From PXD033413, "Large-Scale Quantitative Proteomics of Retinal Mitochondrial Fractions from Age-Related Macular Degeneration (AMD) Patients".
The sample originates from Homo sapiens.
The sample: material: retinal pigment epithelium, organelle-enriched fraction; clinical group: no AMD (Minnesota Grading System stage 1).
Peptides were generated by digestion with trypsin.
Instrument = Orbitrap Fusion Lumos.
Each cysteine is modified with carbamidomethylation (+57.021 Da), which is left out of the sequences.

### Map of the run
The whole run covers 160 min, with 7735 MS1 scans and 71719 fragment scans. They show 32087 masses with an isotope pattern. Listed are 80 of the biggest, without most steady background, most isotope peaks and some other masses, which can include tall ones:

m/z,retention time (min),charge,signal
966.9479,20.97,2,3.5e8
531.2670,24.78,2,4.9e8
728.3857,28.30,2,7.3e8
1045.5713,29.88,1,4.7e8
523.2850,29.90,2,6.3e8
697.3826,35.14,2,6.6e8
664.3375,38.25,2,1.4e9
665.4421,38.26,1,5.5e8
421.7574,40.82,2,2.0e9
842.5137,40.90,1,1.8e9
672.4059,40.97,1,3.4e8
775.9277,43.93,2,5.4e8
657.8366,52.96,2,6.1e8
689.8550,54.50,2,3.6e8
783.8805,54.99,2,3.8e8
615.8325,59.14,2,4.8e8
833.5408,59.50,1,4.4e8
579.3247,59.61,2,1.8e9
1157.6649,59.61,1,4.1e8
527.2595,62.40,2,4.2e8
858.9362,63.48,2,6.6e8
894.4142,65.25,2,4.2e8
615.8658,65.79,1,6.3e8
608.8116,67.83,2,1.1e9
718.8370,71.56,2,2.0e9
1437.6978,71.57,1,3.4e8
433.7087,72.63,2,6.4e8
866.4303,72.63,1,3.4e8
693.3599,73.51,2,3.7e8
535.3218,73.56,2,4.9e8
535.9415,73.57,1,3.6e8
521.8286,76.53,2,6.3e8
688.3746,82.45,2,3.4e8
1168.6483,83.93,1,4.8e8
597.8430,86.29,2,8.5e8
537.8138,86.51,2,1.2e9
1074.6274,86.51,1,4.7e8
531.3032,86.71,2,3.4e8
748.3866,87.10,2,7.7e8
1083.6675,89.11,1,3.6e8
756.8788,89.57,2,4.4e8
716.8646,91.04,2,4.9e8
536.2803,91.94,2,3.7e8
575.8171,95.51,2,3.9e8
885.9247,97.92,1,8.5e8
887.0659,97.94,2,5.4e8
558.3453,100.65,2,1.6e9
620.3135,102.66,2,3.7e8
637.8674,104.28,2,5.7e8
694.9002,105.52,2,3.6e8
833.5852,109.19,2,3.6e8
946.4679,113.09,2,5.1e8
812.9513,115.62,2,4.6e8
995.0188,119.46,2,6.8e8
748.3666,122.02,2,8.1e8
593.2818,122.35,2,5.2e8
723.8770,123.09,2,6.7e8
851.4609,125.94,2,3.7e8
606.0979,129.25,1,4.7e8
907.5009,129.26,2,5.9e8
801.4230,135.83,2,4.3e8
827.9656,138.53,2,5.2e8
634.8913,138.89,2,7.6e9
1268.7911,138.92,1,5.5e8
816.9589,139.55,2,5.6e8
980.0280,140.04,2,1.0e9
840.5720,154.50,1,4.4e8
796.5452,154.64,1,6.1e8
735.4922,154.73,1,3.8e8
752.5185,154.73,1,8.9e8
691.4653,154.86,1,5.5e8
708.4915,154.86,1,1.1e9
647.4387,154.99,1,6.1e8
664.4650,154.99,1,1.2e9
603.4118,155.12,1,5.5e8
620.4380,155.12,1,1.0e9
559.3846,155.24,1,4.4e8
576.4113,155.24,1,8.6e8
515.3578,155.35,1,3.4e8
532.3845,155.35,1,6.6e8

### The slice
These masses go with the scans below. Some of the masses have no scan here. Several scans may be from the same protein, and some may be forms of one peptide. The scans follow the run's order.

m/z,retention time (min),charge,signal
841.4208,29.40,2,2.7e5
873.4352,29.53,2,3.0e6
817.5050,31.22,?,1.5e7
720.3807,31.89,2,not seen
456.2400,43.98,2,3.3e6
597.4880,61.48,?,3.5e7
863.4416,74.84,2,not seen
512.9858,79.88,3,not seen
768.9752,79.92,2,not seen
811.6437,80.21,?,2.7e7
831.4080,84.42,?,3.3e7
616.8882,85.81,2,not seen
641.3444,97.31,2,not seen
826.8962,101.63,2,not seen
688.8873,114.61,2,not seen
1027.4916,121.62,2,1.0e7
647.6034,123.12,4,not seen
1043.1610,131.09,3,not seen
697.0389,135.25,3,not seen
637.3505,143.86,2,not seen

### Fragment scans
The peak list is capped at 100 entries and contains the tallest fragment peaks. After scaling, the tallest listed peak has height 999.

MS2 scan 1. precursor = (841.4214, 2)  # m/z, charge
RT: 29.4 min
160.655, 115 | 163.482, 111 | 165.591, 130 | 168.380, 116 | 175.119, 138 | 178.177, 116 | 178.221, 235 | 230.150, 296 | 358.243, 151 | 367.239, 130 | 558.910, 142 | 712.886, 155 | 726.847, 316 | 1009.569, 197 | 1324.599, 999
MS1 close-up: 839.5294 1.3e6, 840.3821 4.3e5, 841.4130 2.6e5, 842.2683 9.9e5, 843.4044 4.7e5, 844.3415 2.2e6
Assigned peaks: 175.119 -> y1; 230.150 -> b2; 358.243 -> b3; 726.847 -> y13²⁺; 1009.569 -> b10-H2O; 1324.599 -> y12
Best candidate: TKKPGISDVTDYSDR (tentative)
Protein: Tyrosine-protein phosphatase non-receptor type 13 (PTPN13, Q12923), if the peptide is right

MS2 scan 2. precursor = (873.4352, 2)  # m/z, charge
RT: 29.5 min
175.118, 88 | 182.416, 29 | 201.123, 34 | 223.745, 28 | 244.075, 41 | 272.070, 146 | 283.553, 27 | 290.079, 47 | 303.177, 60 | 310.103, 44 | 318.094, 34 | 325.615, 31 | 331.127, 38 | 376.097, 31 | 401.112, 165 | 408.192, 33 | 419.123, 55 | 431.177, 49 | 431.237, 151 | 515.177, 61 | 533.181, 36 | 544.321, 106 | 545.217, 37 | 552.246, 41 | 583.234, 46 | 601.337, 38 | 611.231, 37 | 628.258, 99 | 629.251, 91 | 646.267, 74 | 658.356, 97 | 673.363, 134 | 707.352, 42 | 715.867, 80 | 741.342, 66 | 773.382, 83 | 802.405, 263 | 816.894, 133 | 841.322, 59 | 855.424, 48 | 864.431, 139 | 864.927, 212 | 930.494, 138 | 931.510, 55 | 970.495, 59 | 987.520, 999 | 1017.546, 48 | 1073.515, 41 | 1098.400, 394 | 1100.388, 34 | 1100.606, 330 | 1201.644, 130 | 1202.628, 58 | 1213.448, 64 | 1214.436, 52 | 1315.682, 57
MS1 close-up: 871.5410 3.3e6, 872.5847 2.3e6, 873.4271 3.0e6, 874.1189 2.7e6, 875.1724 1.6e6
Assigned peaks: 175.118 -> y1; 201.123 -> b2; 303.177 -> y2; 318.094 -> internal-SDD; 331.127 -> internal-DNT; 431.177 -> b4; 431.237 -> y3; 544.321 -> y4; 545.217 -> b5; 601.337 -> y10²⁺; 628.258 -> b6-H2O; 629.251 -> b6-NH3; 646.267 -> b6; 658.356 -> y11²⁺; 673.363 -> y5; 707.352 -> y12-NH3²⁺; 715.867 -> y12²⁺; 741.342 -> b7-H2O; 773.382 -> y13²⁺; 802.405 -> y6; 816.894 -> y14²⁺; 864.431 -> precursor-H2O²⁺; 864.927 -> precursor-NH3²⁺; 930.494 -> y7; 970.495 -> y8-NH3; 987.520 -> y8; 1073.515 -> b10; 1100.606 -> y9; 1201.644 -> y10; 1315.682 -> y11
Best candidate: LSDDNTIGKEEIQQR (firm)
Protein: Spectrin alpha chain, non-erythrocytic 1 (SPTAN1, Q13813)

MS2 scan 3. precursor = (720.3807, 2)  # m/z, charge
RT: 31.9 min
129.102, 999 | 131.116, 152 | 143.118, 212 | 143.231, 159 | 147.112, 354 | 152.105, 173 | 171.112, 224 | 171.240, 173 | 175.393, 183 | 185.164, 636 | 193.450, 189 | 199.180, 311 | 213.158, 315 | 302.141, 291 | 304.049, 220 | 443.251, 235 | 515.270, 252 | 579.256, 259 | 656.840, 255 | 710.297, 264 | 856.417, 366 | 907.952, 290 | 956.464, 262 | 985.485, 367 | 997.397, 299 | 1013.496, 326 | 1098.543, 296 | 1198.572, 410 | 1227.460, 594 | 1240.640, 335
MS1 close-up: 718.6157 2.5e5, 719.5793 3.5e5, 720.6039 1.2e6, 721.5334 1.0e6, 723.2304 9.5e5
Assigned peaks: 129.102 -> y1-H2O; 147.112 -> y1; 515.270 -> b10²⁺; 856.417 -> y7; 1098.543 -> y9
Best candidate: KAAALEAMKDYTK (firm)
Protein: Stress-induced-phosphoprotein 1 (STIP1, P31948)
Further peaks fit a co-eluting peptide: LVDDTDAMSNACK, charge 2, m/z 720.31; its peaks: 213.158 -> b2; 579.256 -> y5; 710.297 -> y6; 997.397 -> y9; 1227.460 -> y11

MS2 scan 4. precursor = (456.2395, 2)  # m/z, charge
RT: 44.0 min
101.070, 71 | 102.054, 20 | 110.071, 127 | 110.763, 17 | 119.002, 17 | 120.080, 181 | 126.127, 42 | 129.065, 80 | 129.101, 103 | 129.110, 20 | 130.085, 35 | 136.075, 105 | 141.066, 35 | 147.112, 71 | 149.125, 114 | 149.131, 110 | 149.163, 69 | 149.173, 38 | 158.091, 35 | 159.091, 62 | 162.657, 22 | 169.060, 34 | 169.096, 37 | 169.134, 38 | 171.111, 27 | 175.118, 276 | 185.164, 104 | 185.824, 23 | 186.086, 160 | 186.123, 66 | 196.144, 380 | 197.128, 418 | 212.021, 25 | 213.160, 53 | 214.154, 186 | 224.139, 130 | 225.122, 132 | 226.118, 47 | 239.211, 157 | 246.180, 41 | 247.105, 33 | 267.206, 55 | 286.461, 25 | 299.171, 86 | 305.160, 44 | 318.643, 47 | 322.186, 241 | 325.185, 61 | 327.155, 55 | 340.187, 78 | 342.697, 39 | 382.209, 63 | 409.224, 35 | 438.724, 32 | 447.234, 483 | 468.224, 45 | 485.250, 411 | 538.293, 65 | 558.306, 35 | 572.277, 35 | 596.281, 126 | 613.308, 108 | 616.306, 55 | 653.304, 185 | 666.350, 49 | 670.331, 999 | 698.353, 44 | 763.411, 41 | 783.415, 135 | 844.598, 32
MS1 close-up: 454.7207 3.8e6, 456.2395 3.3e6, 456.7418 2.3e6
Assigned peaks: 101.070 -> a1; 120.080 -> F immonium; 136.075 -> Y immonium; 158.091 -> y1-NH3; 171.111 -> internal-LG; 175.118 -> y1; 186.086 -> internal-GQ; 214.154 -> a2; 224.139 -> b2-H2O; 225.122 -> b2-NH3; 299.171 -> b3; 305.160 -> y2-NH3; 322.186 -> y2; 327.155 -> y5-NH3²⁺; 447.234 -> precursor-H2O²⁺; 468.224 -> y3-NH3; 485.250 -> y3; 572.277 -> b5-H2O; 596.281 -> y4-NH3; 613.308 -> y4; 653.304 -> y5-NH3; 670.331 -> y5; 783.415 -> y6
Best candidate: QLGQYFR (firm)
Protein: Carbonic anhydrase 14 (CA14, Q9ULX7)

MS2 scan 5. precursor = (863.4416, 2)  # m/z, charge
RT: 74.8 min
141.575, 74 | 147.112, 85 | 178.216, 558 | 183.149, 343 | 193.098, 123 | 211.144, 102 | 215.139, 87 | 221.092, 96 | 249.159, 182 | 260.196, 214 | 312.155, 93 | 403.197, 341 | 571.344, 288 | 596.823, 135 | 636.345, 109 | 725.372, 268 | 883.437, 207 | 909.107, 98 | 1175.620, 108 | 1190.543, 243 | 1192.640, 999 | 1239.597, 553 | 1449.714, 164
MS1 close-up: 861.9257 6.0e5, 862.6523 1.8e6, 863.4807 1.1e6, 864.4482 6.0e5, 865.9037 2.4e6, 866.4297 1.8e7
Assigned peaks: 147.112 -> y1; 249.159 -> a2; 260.196 -> y2; 312.155 -> internal-PVD; 571.344 -> y5; 725.372 -> y14²⁺; 883.437 -> y8; 1239.597 -> y12; 1449.714 -> y14
Best candidate: LYPIANGNN[-17.0265]QSPVDIK (speculative); else LYPIANGNNQ[-17.0265]SPVDIK (speculative); else LYPIAN[-17.0265]GNNQSPVDIK (speculative); else LYPIANGN[-17.0265]NQSPVDIK (speculative)
Same sequence; the site is what is uncertain.
Protein: Carbonic anhydrase 1 (CA1, P00915), if the peptide is right

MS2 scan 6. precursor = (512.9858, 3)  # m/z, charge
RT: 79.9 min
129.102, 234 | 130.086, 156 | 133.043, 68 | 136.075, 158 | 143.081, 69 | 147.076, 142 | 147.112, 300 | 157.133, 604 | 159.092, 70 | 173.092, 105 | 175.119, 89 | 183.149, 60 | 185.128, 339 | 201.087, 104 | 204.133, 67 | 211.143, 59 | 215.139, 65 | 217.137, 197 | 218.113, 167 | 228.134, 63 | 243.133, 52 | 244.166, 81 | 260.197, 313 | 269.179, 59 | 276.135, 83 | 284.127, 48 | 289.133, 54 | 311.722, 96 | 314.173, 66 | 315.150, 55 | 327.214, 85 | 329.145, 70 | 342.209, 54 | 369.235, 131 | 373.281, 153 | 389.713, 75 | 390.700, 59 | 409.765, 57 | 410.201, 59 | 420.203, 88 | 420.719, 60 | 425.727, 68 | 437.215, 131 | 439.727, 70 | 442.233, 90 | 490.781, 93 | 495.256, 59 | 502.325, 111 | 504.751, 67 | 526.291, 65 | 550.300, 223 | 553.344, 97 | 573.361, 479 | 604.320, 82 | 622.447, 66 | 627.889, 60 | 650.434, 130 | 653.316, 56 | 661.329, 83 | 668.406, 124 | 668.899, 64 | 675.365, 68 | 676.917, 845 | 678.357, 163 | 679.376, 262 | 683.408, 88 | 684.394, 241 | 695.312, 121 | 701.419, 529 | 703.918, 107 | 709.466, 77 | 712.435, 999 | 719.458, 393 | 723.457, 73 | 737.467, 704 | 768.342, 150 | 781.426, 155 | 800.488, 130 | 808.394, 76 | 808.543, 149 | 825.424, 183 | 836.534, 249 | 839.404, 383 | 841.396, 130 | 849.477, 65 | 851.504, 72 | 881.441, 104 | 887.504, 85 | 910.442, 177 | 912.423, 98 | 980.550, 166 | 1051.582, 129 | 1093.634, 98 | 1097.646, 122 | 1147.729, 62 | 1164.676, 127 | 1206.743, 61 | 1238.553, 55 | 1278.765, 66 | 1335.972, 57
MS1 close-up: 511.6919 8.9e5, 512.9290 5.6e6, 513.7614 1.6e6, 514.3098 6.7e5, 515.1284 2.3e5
Assigned peaks: 129.102 -> y1-H2O; 130.086 -> y1-NH3; 147.112 -> y1; 157.133 -> a2; 173.092 -> internal-AE-CO; 183.149 -> internal-PL-CO; 185.128 -> b2; 201.087 -> internal-AE; 211.143 -> internal-PL; 215.139 -> internal-EI-CO; 228.134 -> internal-VQ; 243.133 -> internal-EI; 260.197 -> y2; 269.179 -> b5²⁺; 314.173 -> internal-AEI; 327.214 -> internal-AVR; 329.145 -> internal-QAE; 342.209 -> y6-H2O²⁺; 369.235 -> b7²⁺; 373.281 -> y3; 409.765 -> b8-H2O²⁺; 502.325 -> y4; 573.361 -> y5; 650.434 -> b6; 668.406 -> y12-NH3²⁺; 676.917 -> y12²⁺; 683.408 -> y6-H2O; 684.394 -> y6-NH3; 701.419 -> y6; 703.918 -> y13-NH3²⁺; 712.435 -> y13²⁺; 719.458 -> b7-H2O; 737.467 -> b7; 800.488 -> y7; 808.543 -> a8; 836.534 -> b8; 1097.646 -> y10; 1164.676 -> b11
Best candidate: LAVRPLSVQAEILK (firm)
Protein: Tyrosine-protein phosphatase non-receptor type 13 (PTPN13, Q12923)

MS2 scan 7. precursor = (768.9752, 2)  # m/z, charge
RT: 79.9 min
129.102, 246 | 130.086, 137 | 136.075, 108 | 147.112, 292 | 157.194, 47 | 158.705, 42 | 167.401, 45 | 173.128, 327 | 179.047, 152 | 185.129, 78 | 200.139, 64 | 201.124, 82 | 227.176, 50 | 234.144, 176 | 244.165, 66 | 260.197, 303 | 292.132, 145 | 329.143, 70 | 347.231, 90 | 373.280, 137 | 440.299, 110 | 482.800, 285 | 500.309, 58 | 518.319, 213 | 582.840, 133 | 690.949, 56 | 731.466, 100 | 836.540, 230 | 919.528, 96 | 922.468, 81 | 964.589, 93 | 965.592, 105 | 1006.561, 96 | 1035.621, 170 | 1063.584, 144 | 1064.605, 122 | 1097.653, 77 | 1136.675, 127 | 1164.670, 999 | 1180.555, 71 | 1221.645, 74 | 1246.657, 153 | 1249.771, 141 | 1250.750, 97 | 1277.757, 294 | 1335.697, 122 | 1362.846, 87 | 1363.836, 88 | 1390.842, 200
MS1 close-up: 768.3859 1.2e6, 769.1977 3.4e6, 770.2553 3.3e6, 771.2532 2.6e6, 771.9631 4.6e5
The same neutral mass as scan 6, in a different charge state and at about the same time. Recurring here: that scan's b2, b8, b11, y1, y2, y3 and y10.
Assigned peaks: 129.102 -> y1-H2O; 130.086 -> y1-NH3; 147.112 -> y1; 173.128 -> internal-LS-CO; 185.129 -> b2; 201.124 -> internal-LS; 227.176 -> internal-IL; 260.197 -> y2; 329.143 -> internal-QAE; 373.280 -> y3; 440.299 -> b4; 482.800 -> b9²⁺; 518.319 -> b10²⁺; 582.840 -> b11²⁺; 836.540 -> b8; 964.589 -> b9; 965.592 -> b9 13C; 1035.621 -> b10; 1097.653 -> y10; 1136.675 -> a11; 1164.670 -> b11; 1277.757 -> b12; 1362.846 -> a13; 1390.842 -> b13
Best candidate: LAVRPLSVQAEILK (firm)
Protein: Tyrosine-protein phosphatase non-receptor type 13 (PTPN13, Q12923)

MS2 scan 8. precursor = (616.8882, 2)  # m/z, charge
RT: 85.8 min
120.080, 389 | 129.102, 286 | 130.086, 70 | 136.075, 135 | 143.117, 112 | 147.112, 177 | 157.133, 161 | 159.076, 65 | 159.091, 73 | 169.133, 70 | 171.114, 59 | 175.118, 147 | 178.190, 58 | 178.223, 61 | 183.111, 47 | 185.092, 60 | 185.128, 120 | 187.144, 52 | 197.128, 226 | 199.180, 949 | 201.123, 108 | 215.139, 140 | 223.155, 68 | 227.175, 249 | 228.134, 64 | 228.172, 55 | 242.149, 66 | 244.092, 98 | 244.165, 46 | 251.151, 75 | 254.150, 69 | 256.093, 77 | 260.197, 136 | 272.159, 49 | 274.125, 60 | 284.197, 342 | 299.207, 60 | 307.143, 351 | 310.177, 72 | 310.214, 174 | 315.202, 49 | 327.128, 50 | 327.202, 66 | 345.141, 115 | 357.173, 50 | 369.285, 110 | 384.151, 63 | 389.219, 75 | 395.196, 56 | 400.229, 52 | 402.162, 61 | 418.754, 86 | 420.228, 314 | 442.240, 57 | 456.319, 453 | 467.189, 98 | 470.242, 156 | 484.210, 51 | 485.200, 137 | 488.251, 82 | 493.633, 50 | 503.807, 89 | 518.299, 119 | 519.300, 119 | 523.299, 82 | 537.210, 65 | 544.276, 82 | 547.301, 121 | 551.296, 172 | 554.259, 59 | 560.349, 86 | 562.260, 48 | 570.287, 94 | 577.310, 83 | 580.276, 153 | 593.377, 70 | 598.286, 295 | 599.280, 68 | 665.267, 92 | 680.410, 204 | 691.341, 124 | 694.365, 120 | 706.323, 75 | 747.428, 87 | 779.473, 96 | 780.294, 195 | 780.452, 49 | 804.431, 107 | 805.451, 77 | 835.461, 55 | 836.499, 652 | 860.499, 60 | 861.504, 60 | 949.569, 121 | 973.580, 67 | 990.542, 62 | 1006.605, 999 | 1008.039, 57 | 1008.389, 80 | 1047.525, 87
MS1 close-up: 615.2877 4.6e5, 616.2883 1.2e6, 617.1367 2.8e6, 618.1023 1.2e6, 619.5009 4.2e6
Assigned peaks: 129.102 -> y1-H2O; 130.086 -> y1-NH3; 147.112 -> y1; 199.180 -> a2; 227.175 -> b2; 228.134 -> internal-GLG; 260.197 -> y2; 284.197 -> b3; 310.214 -> internal-PVL; 327.202 -> internal-GLGV; 418.754 -> y8²⁺; 456.319 -> y4; 503.807 -> y10²⁺; 560.349 -> y11²⁺; 593.377 -> y5; 680.410 -> y6; 779.473 -> y7; 836.499 -> y8; 973.580 -> b10; 1006.605 -> y10
Best candidate: LIGLGVSHPVLK (firm)
Protein: Cytochrome b-c1 complex subunit 2, mitochondrial (UQCRC2, P22695)

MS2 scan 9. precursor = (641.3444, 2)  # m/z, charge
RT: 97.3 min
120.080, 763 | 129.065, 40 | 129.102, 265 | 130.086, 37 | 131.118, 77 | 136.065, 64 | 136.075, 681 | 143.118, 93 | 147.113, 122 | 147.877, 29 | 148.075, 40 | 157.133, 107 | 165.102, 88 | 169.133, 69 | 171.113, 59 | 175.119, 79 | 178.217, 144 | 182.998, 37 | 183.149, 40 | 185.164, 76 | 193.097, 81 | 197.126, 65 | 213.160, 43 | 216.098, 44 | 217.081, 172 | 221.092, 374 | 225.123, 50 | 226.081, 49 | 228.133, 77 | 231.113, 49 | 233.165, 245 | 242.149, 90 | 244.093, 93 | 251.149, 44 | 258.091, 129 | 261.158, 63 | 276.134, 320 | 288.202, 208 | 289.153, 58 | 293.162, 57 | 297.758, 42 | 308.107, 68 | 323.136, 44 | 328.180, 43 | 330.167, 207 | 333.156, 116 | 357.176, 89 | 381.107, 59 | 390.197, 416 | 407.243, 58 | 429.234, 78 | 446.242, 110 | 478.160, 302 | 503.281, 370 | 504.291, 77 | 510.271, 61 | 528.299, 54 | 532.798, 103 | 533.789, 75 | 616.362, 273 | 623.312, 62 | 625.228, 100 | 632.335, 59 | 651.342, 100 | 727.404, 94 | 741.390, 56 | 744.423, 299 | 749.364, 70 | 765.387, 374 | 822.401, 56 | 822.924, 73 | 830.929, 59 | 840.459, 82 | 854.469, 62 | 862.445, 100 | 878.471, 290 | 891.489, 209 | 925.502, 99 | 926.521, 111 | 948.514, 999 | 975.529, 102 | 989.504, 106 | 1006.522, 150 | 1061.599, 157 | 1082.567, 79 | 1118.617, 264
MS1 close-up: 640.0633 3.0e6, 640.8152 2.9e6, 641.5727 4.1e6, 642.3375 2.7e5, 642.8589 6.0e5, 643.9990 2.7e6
Assigned peaks: 120.080 -> F immonium; 129.102 -> y1-H2O; 130.086 -> y1-NH3; 136.075 -> Y immonium; 143.118 -> internal-GL-CO; 147.113 -> y1; 171.113 -> internal-GL; 193.097 -> a2; 221.092 -> b2; 226.081 -> internal-GGE-H2O; 228.133 -> internal-GLG; 242.149 -> internal-QI; 244.093 -> internal-GGE; 276.134 -> internal-FQ; 333.156 -> internal-GFQ; 357.176 -> internal-IGGE; 390.197 -> y4; 446.242 -> internal-LGFQ; 503.281 -> y5; 616.362 -> y6; 632.335 -> precursor-H2O²⁺; 727.404 -> y7-NH3; 744.423 -> y7; 891.489 -> y8; 948.514 -> y9; 989.504 -> b10-NH3; 1006.522 -> b10; 1061.599 -> y10; 1118.617 -> y11
Best candidate: YGLGFQIIGGEK (firm)
Protein: Tyrosine-protein phosphatase non-receptor type 13 (PTPN13, Q12923)

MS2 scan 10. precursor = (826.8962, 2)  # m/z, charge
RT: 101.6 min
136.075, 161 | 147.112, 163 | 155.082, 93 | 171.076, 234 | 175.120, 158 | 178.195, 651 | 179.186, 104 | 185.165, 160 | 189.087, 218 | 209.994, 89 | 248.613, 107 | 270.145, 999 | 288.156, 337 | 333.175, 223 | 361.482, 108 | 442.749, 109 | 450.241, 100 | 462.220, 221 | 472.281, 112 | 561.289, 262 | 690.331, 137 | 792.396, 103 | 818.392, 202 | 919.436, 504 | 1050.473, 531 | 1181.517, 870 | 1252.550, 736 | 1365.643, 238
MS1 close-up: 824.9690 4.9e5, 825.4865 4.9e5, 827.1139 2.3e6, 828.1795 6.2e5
Assigned peaks: 147.112 -> y1; 171.076 -> b2-H2O; 189.087 -> b2; 270.145 -> b3-H2O; 288.156 -> b3; 333.175 -> y3; 462.220 -> y4; 472.281 -> b5; 561.289 -> y5; 690.331 -> y6; 818.392 -> y7; 919.436 -> y8; 1050.473 -> y9; 1181.517 -> y10; 1252.550 -> y11; 1365.643 -> y12
Best candidate: STVIAMMTQEVEGEK (firm)
Protein: Tyrosine-protein phosphatase non-receptor type 13 (PTPN13, Q12923)

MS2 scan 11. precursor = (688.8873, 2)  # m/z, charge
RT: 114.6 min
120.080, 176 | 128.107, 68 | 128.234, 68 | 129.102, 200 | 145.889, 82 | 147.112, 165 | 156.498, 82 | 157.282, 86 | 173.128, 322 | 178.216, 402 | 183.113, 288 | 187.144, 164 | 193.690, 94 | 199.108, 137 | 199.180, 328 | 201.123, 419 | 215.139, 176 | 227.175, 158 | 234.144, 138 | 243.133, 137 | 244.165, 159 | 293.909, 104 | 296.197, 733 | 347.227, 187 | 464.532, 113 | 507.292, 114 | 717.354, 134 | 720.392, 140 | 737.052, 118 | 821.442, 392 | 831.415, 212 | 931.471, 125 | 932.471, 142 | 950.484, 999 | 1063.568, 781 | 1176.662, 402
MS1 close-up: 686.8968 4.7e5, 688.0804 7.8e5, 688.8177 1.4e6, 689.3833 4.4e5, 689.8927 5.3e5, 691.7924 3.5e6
Assigned peaks: 129.102 -> y1-H2O; 147.112 -> y1; 173.128 -> a2; 183.113 -> b2-H2O; 187.144 -> internal-TL-CO; 199.180 -> internal-LL-CO; 201.123 -> b2; 215.139 -> internal-TL; 227.175 -> internal-LL; 234.144 -> y2; 243.133 -> internal-LE; 296.197 -> b3-H2O; 347.227 -> y3; 720.392 -> y6; 821.442 -> y7; 932.471 -> y8-H2O; 950.484 -> y8; 1063.568 -> y9; 1176.662 -> y10
Best candidate: VTLLETEMLLSK (firm)
Protein: Centrosomal protein of 44 kDa (CEP44, Q9C0F1)

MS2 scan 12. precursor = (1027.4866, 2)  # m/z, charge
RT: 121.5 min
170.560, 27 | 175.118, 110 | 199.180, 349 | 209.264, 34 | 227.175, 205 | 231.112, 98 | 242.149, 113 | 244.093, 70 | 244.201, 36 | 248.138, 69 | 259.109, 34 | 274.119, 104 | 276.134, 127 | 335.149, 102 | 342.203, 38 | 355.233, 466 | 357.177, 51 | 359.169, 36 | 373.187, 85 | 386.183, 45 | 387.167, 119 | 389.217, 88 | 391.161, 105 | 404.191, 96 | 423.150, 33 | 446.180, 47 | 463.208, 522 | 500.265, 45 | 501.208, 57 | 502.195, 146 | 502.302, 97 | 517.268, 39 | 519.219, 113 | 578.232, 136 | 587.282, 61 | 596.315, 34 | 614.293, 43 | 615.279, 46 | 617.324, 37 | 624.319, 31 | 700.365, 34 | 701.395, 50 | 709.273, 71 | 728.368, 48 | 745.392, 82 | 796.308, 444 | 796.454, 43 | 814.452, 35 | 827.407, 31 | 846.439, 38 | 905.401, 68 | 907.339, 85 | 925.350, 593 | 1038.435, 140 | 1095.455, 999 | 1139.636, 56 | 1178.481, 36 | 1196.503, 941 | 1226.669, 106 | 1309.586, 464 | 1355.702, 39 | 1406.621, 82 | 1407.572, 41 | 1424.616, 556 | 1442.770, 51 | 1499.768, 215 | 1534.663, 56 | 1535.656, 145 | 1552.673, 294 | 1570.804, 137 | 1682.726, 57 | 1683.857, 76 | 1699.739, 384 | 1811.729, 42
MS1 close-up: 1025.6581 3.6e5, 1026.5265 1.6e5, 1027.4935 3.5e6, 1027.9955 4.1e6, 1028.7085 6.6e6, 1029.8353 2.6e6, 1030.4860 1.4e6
Assigned peaks: 175.118 -> y1; 199.180 -> a2; 227.175 -> b2; 242.149 -> internal-LQ; 244.093 -> internal-QD; 248.138 -> internal-QF-CO; 276.134 -> internal-QF; 335.149 -> y2; 355.233 -> b3; 357.177 -> internal-QDL; 389.217 -> internal-LQF; 391.161 -> internal-FQD; 404.191 -> internal-QFQ; 446.180 -> y3-NH3; 463.208 -> y3; 502.302 -> b4; 519.219 -> internal-QFQD; 578.232 -> y4; 709.273 -> y5; 728.368 -> b6-NH3; 745.392 -> b6; 796.308 -> y6; 905.401 -> y15-H2O²⁺; 907.339 -> y7-H2O; 925.350 -> y7; 1038.435 -> y8; 1095.455 -> y9; 1196.503 -> y10; 1309.586 -> y11; 1424.616 -> y12; 1534.663 -> y13-H2O; 1535.656 -> y13-NH3; 1552.673 -> y13; 1682.726 -> y14-NH3; 1699.739 -> y14
Best candidate: LLQFQDLTGIESMDQCR (firm)
Protein: FAS-associated factor 2 (FAF2, Q96CS3)

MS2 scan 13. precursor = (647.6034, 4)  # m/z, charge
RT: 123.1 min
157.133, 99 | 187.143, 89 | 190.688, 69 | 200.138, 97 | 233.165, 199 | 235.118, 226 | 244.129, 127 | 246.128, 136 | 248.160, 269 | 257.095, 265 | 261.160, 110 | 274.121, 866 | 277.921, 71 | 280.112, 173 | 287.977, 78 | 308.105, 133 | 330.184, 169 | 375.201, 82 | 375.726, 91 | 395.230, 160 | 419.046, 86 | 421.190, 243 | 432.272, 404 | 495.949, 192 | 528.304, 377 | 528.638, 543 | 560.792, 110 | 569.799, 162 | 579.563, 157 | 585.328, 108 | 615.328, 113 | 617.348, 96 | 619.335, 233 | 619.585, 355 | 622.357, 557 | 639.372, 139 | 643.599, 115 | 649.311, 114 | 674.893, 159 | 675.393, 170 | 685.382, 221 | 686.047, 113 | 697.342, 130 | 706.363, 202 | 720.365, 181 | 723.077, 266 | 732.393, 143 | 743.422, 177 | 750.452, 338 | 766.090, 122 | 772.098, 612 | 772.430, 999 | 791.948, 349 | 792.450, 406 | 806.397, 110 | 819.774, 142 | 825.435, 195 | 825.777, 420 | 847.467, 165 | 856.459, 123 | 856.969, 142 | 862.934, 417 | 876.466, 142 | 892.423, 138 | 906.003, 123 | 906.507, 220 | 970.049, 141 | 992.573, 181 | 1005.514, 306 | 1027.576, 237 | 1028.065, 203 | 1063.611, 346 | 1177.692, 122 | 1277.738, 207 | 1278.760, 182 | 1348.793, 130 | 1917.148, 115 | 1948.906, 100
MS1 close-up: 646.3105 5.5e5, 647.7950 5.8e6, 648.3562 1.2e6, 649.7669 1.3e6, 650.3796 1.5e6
Assigned peaks: 233.165 -> internal-FL-CO; 235.118 -> internal-PH; 244.129 -> internal-DK; 246.128 -> a2; 248.160 -> y2; 261.160 -> internal-FL; 274.121 -> b2; 280.112 -> internal-CF-CO; 308.105 -> internal-CF; 375.201 -> internal-NLF; 375.726 -> y6²⁺; 395.230 -> y3; 421.190 -> b3; 432.272 -> y7²⁺; 495.949 -> y13³⁺; 528.304 -> y14³⁺; 528.638 -> y14³⁺ 13C; 619.335 -> y21⁴⁺; 619.585 -> y21⁴⁺ 13C; 622.357 -> y5; 639.372 -> y11²⁺; 649.311 -> b5; 674.893 -> y12²⁺; 675.393 -> y12²⁺ 13C; 685.382 -> y18³⁺; 697.342 -> b12-H2O²⁺; 706.363 -> b12²⁺; 723.077 -> y19³⁺; 743.422 -> y13²⁺; 750.452 -> y6; 772.098 -> y20³⁺; 772.430 -> y20³⁺ 13C; 791.948 -> y14²⁺; 792.450 -> y14²⁺ 13C; 825.435 -> y21³⁺; 825.777 -> y21³⁺ 13C; 847.467 -> y15-H2O²⁺; 856.459 -> y15²⁺; 862.934 -> b15²⁺; 876.466 -> b7; 906.003 -> y16²⁺; 906.507 -> y16²⁺ 13C; 970.049 -> y17²⁺; 992.573 -> y8; 1005.514 -> b8; 1027.576 -> y18²⁺; 1063.611 -> y9; 1277.738 -> y11; 1348.793 -> y12
Best candidate: LCFLDKVEPHATIAEIKNLFTK (firm)
Protein: Very-long-chain enoyl-CoA reductase (TECR, Q9NZ01)

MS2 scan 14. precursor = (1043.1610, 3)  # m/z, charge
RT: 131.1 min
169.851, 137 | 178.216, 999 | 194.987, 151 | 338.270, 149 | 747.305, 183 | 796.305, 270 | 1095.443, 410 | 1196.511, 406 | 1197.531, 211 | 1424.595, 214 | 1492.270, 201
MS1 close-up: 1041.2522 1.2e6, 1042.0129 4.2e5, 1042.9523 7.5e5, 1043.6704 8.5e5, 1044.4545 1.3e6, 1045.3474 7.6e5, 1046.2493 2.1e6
Assigned peaks: 796.305 -> y6; 1095.443 -> y9; 1196.511 -> y10; 1424.595 -> y12
Best candidate: DLTQEQTEKLLQFQDLTGIESMDQCR selected as M+1 (tentative)
Protein: FAS-associated factor 2 (FAF2, Q96CS3), if the peptide is right

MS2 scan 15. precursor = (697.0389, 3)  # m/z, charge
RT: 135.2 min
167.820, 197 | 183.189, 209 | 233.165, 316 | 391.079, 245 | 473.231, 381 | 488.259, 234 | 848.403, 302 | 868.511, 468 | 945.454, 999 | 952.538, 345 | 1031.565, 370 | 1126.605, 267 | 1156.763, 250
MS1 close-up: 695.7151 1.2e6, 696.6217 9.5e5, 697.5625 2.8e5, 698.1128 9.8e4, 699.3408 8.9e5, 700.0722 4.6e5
Assigned peaks: 473.231 -> y9²⁺; 848.403 -> y8; 868.511 -> b8; 945.454 -> y9; 1031.565 -> b9
Best candidate: VKLDDLLAYLPSDDSSLPK (tentative)
Protein: Conserved oligomeric Golgi complex subunit 1 (COG1, Q8WTW3), if the peptide is right

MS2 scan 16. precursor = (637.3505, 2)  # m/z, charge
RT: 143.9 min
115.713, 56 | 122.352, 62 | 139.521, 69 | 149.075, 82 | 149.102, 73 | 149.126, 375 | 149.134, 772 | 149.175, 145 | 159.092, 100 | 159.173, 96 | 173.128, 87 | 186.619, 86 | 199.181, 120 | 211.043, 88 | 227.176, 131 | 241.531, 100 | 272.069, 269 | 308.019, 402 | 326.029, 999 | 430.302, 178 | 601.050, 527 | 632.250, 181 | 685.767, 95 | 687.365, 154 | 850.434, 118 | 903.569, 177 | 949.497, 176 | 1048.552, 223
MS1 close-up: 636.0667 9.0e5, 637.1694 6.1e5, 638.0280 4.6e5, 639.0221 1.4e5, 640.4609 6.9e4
Assigned peaks: 272.069 -> b2; 430.302 -> y4; 632.250 -> b5; 903.569 -> y8
Best candidate: [-17.0265]-QCVNFVIGLLK (good)
Protein: Peroxisome biogenesis factor 2 (PEX2, P28328)

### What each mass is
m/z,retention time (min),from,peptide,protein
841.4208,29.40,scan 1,TKKPGISDVTDYSDR (uncertain),"PTPN13, if the peptide is right"
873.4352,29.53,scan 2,LSDDNTIGKEEIQQR,SPTAN1
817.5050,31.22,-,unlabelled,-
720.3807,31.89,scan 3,KAAALEAMKDYTK,STIP1
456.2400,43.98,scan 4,QLGQYFR,CA14
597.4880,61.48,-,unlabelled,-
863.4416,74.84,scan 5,LYPIANGNN[-17.0265]QSPVDIK (only a guess),"CA1, if the peptide is right"
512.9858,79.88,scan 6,LAVRPLSVQAEILK,PTPN13
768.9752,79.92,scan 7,LAVRPLSVQAEILK,PTPN13
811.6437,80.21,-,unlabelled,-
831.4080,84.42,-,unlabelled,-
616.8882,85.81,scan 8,LIGLGVSHPVLK,UQCRC2
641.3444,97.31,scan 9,YGLGFQIIGGEK,PTPN13
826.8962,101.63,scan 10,STVIAMMTQEVEGEK,PTPN13
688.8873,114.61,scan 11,VTLLETEMLLSK,CEP44
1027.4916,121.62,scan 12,LLQFQDLTGIESMDQCR,FAF2
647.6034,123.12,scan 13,LCFLDKVEPHATIAEIKNLFTK,TECR
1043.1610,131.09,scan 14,DLTQEQTEKLLQFQDLTGIESMDQCR selected as M+1 (uncertain),"FAF2, if the peptide is right"
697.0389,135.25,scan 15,VKLDDLLAYLPSDDSSLPK (uncertain),"COG1, if the peptide is right"
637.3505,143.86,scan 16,[-17.0265]-QCVNFVIGLLK,PEX2

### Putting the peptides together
- Scans 6, 7, 9 and 10: 3 peptides of Tyrosine-protein phosphatase non-receptor type 13 (PTPN13, Q12923). These scans cover residues 920-933, 1102-1113 and 2302-2316 of its 2485 residues. Scan 1 may belong here too.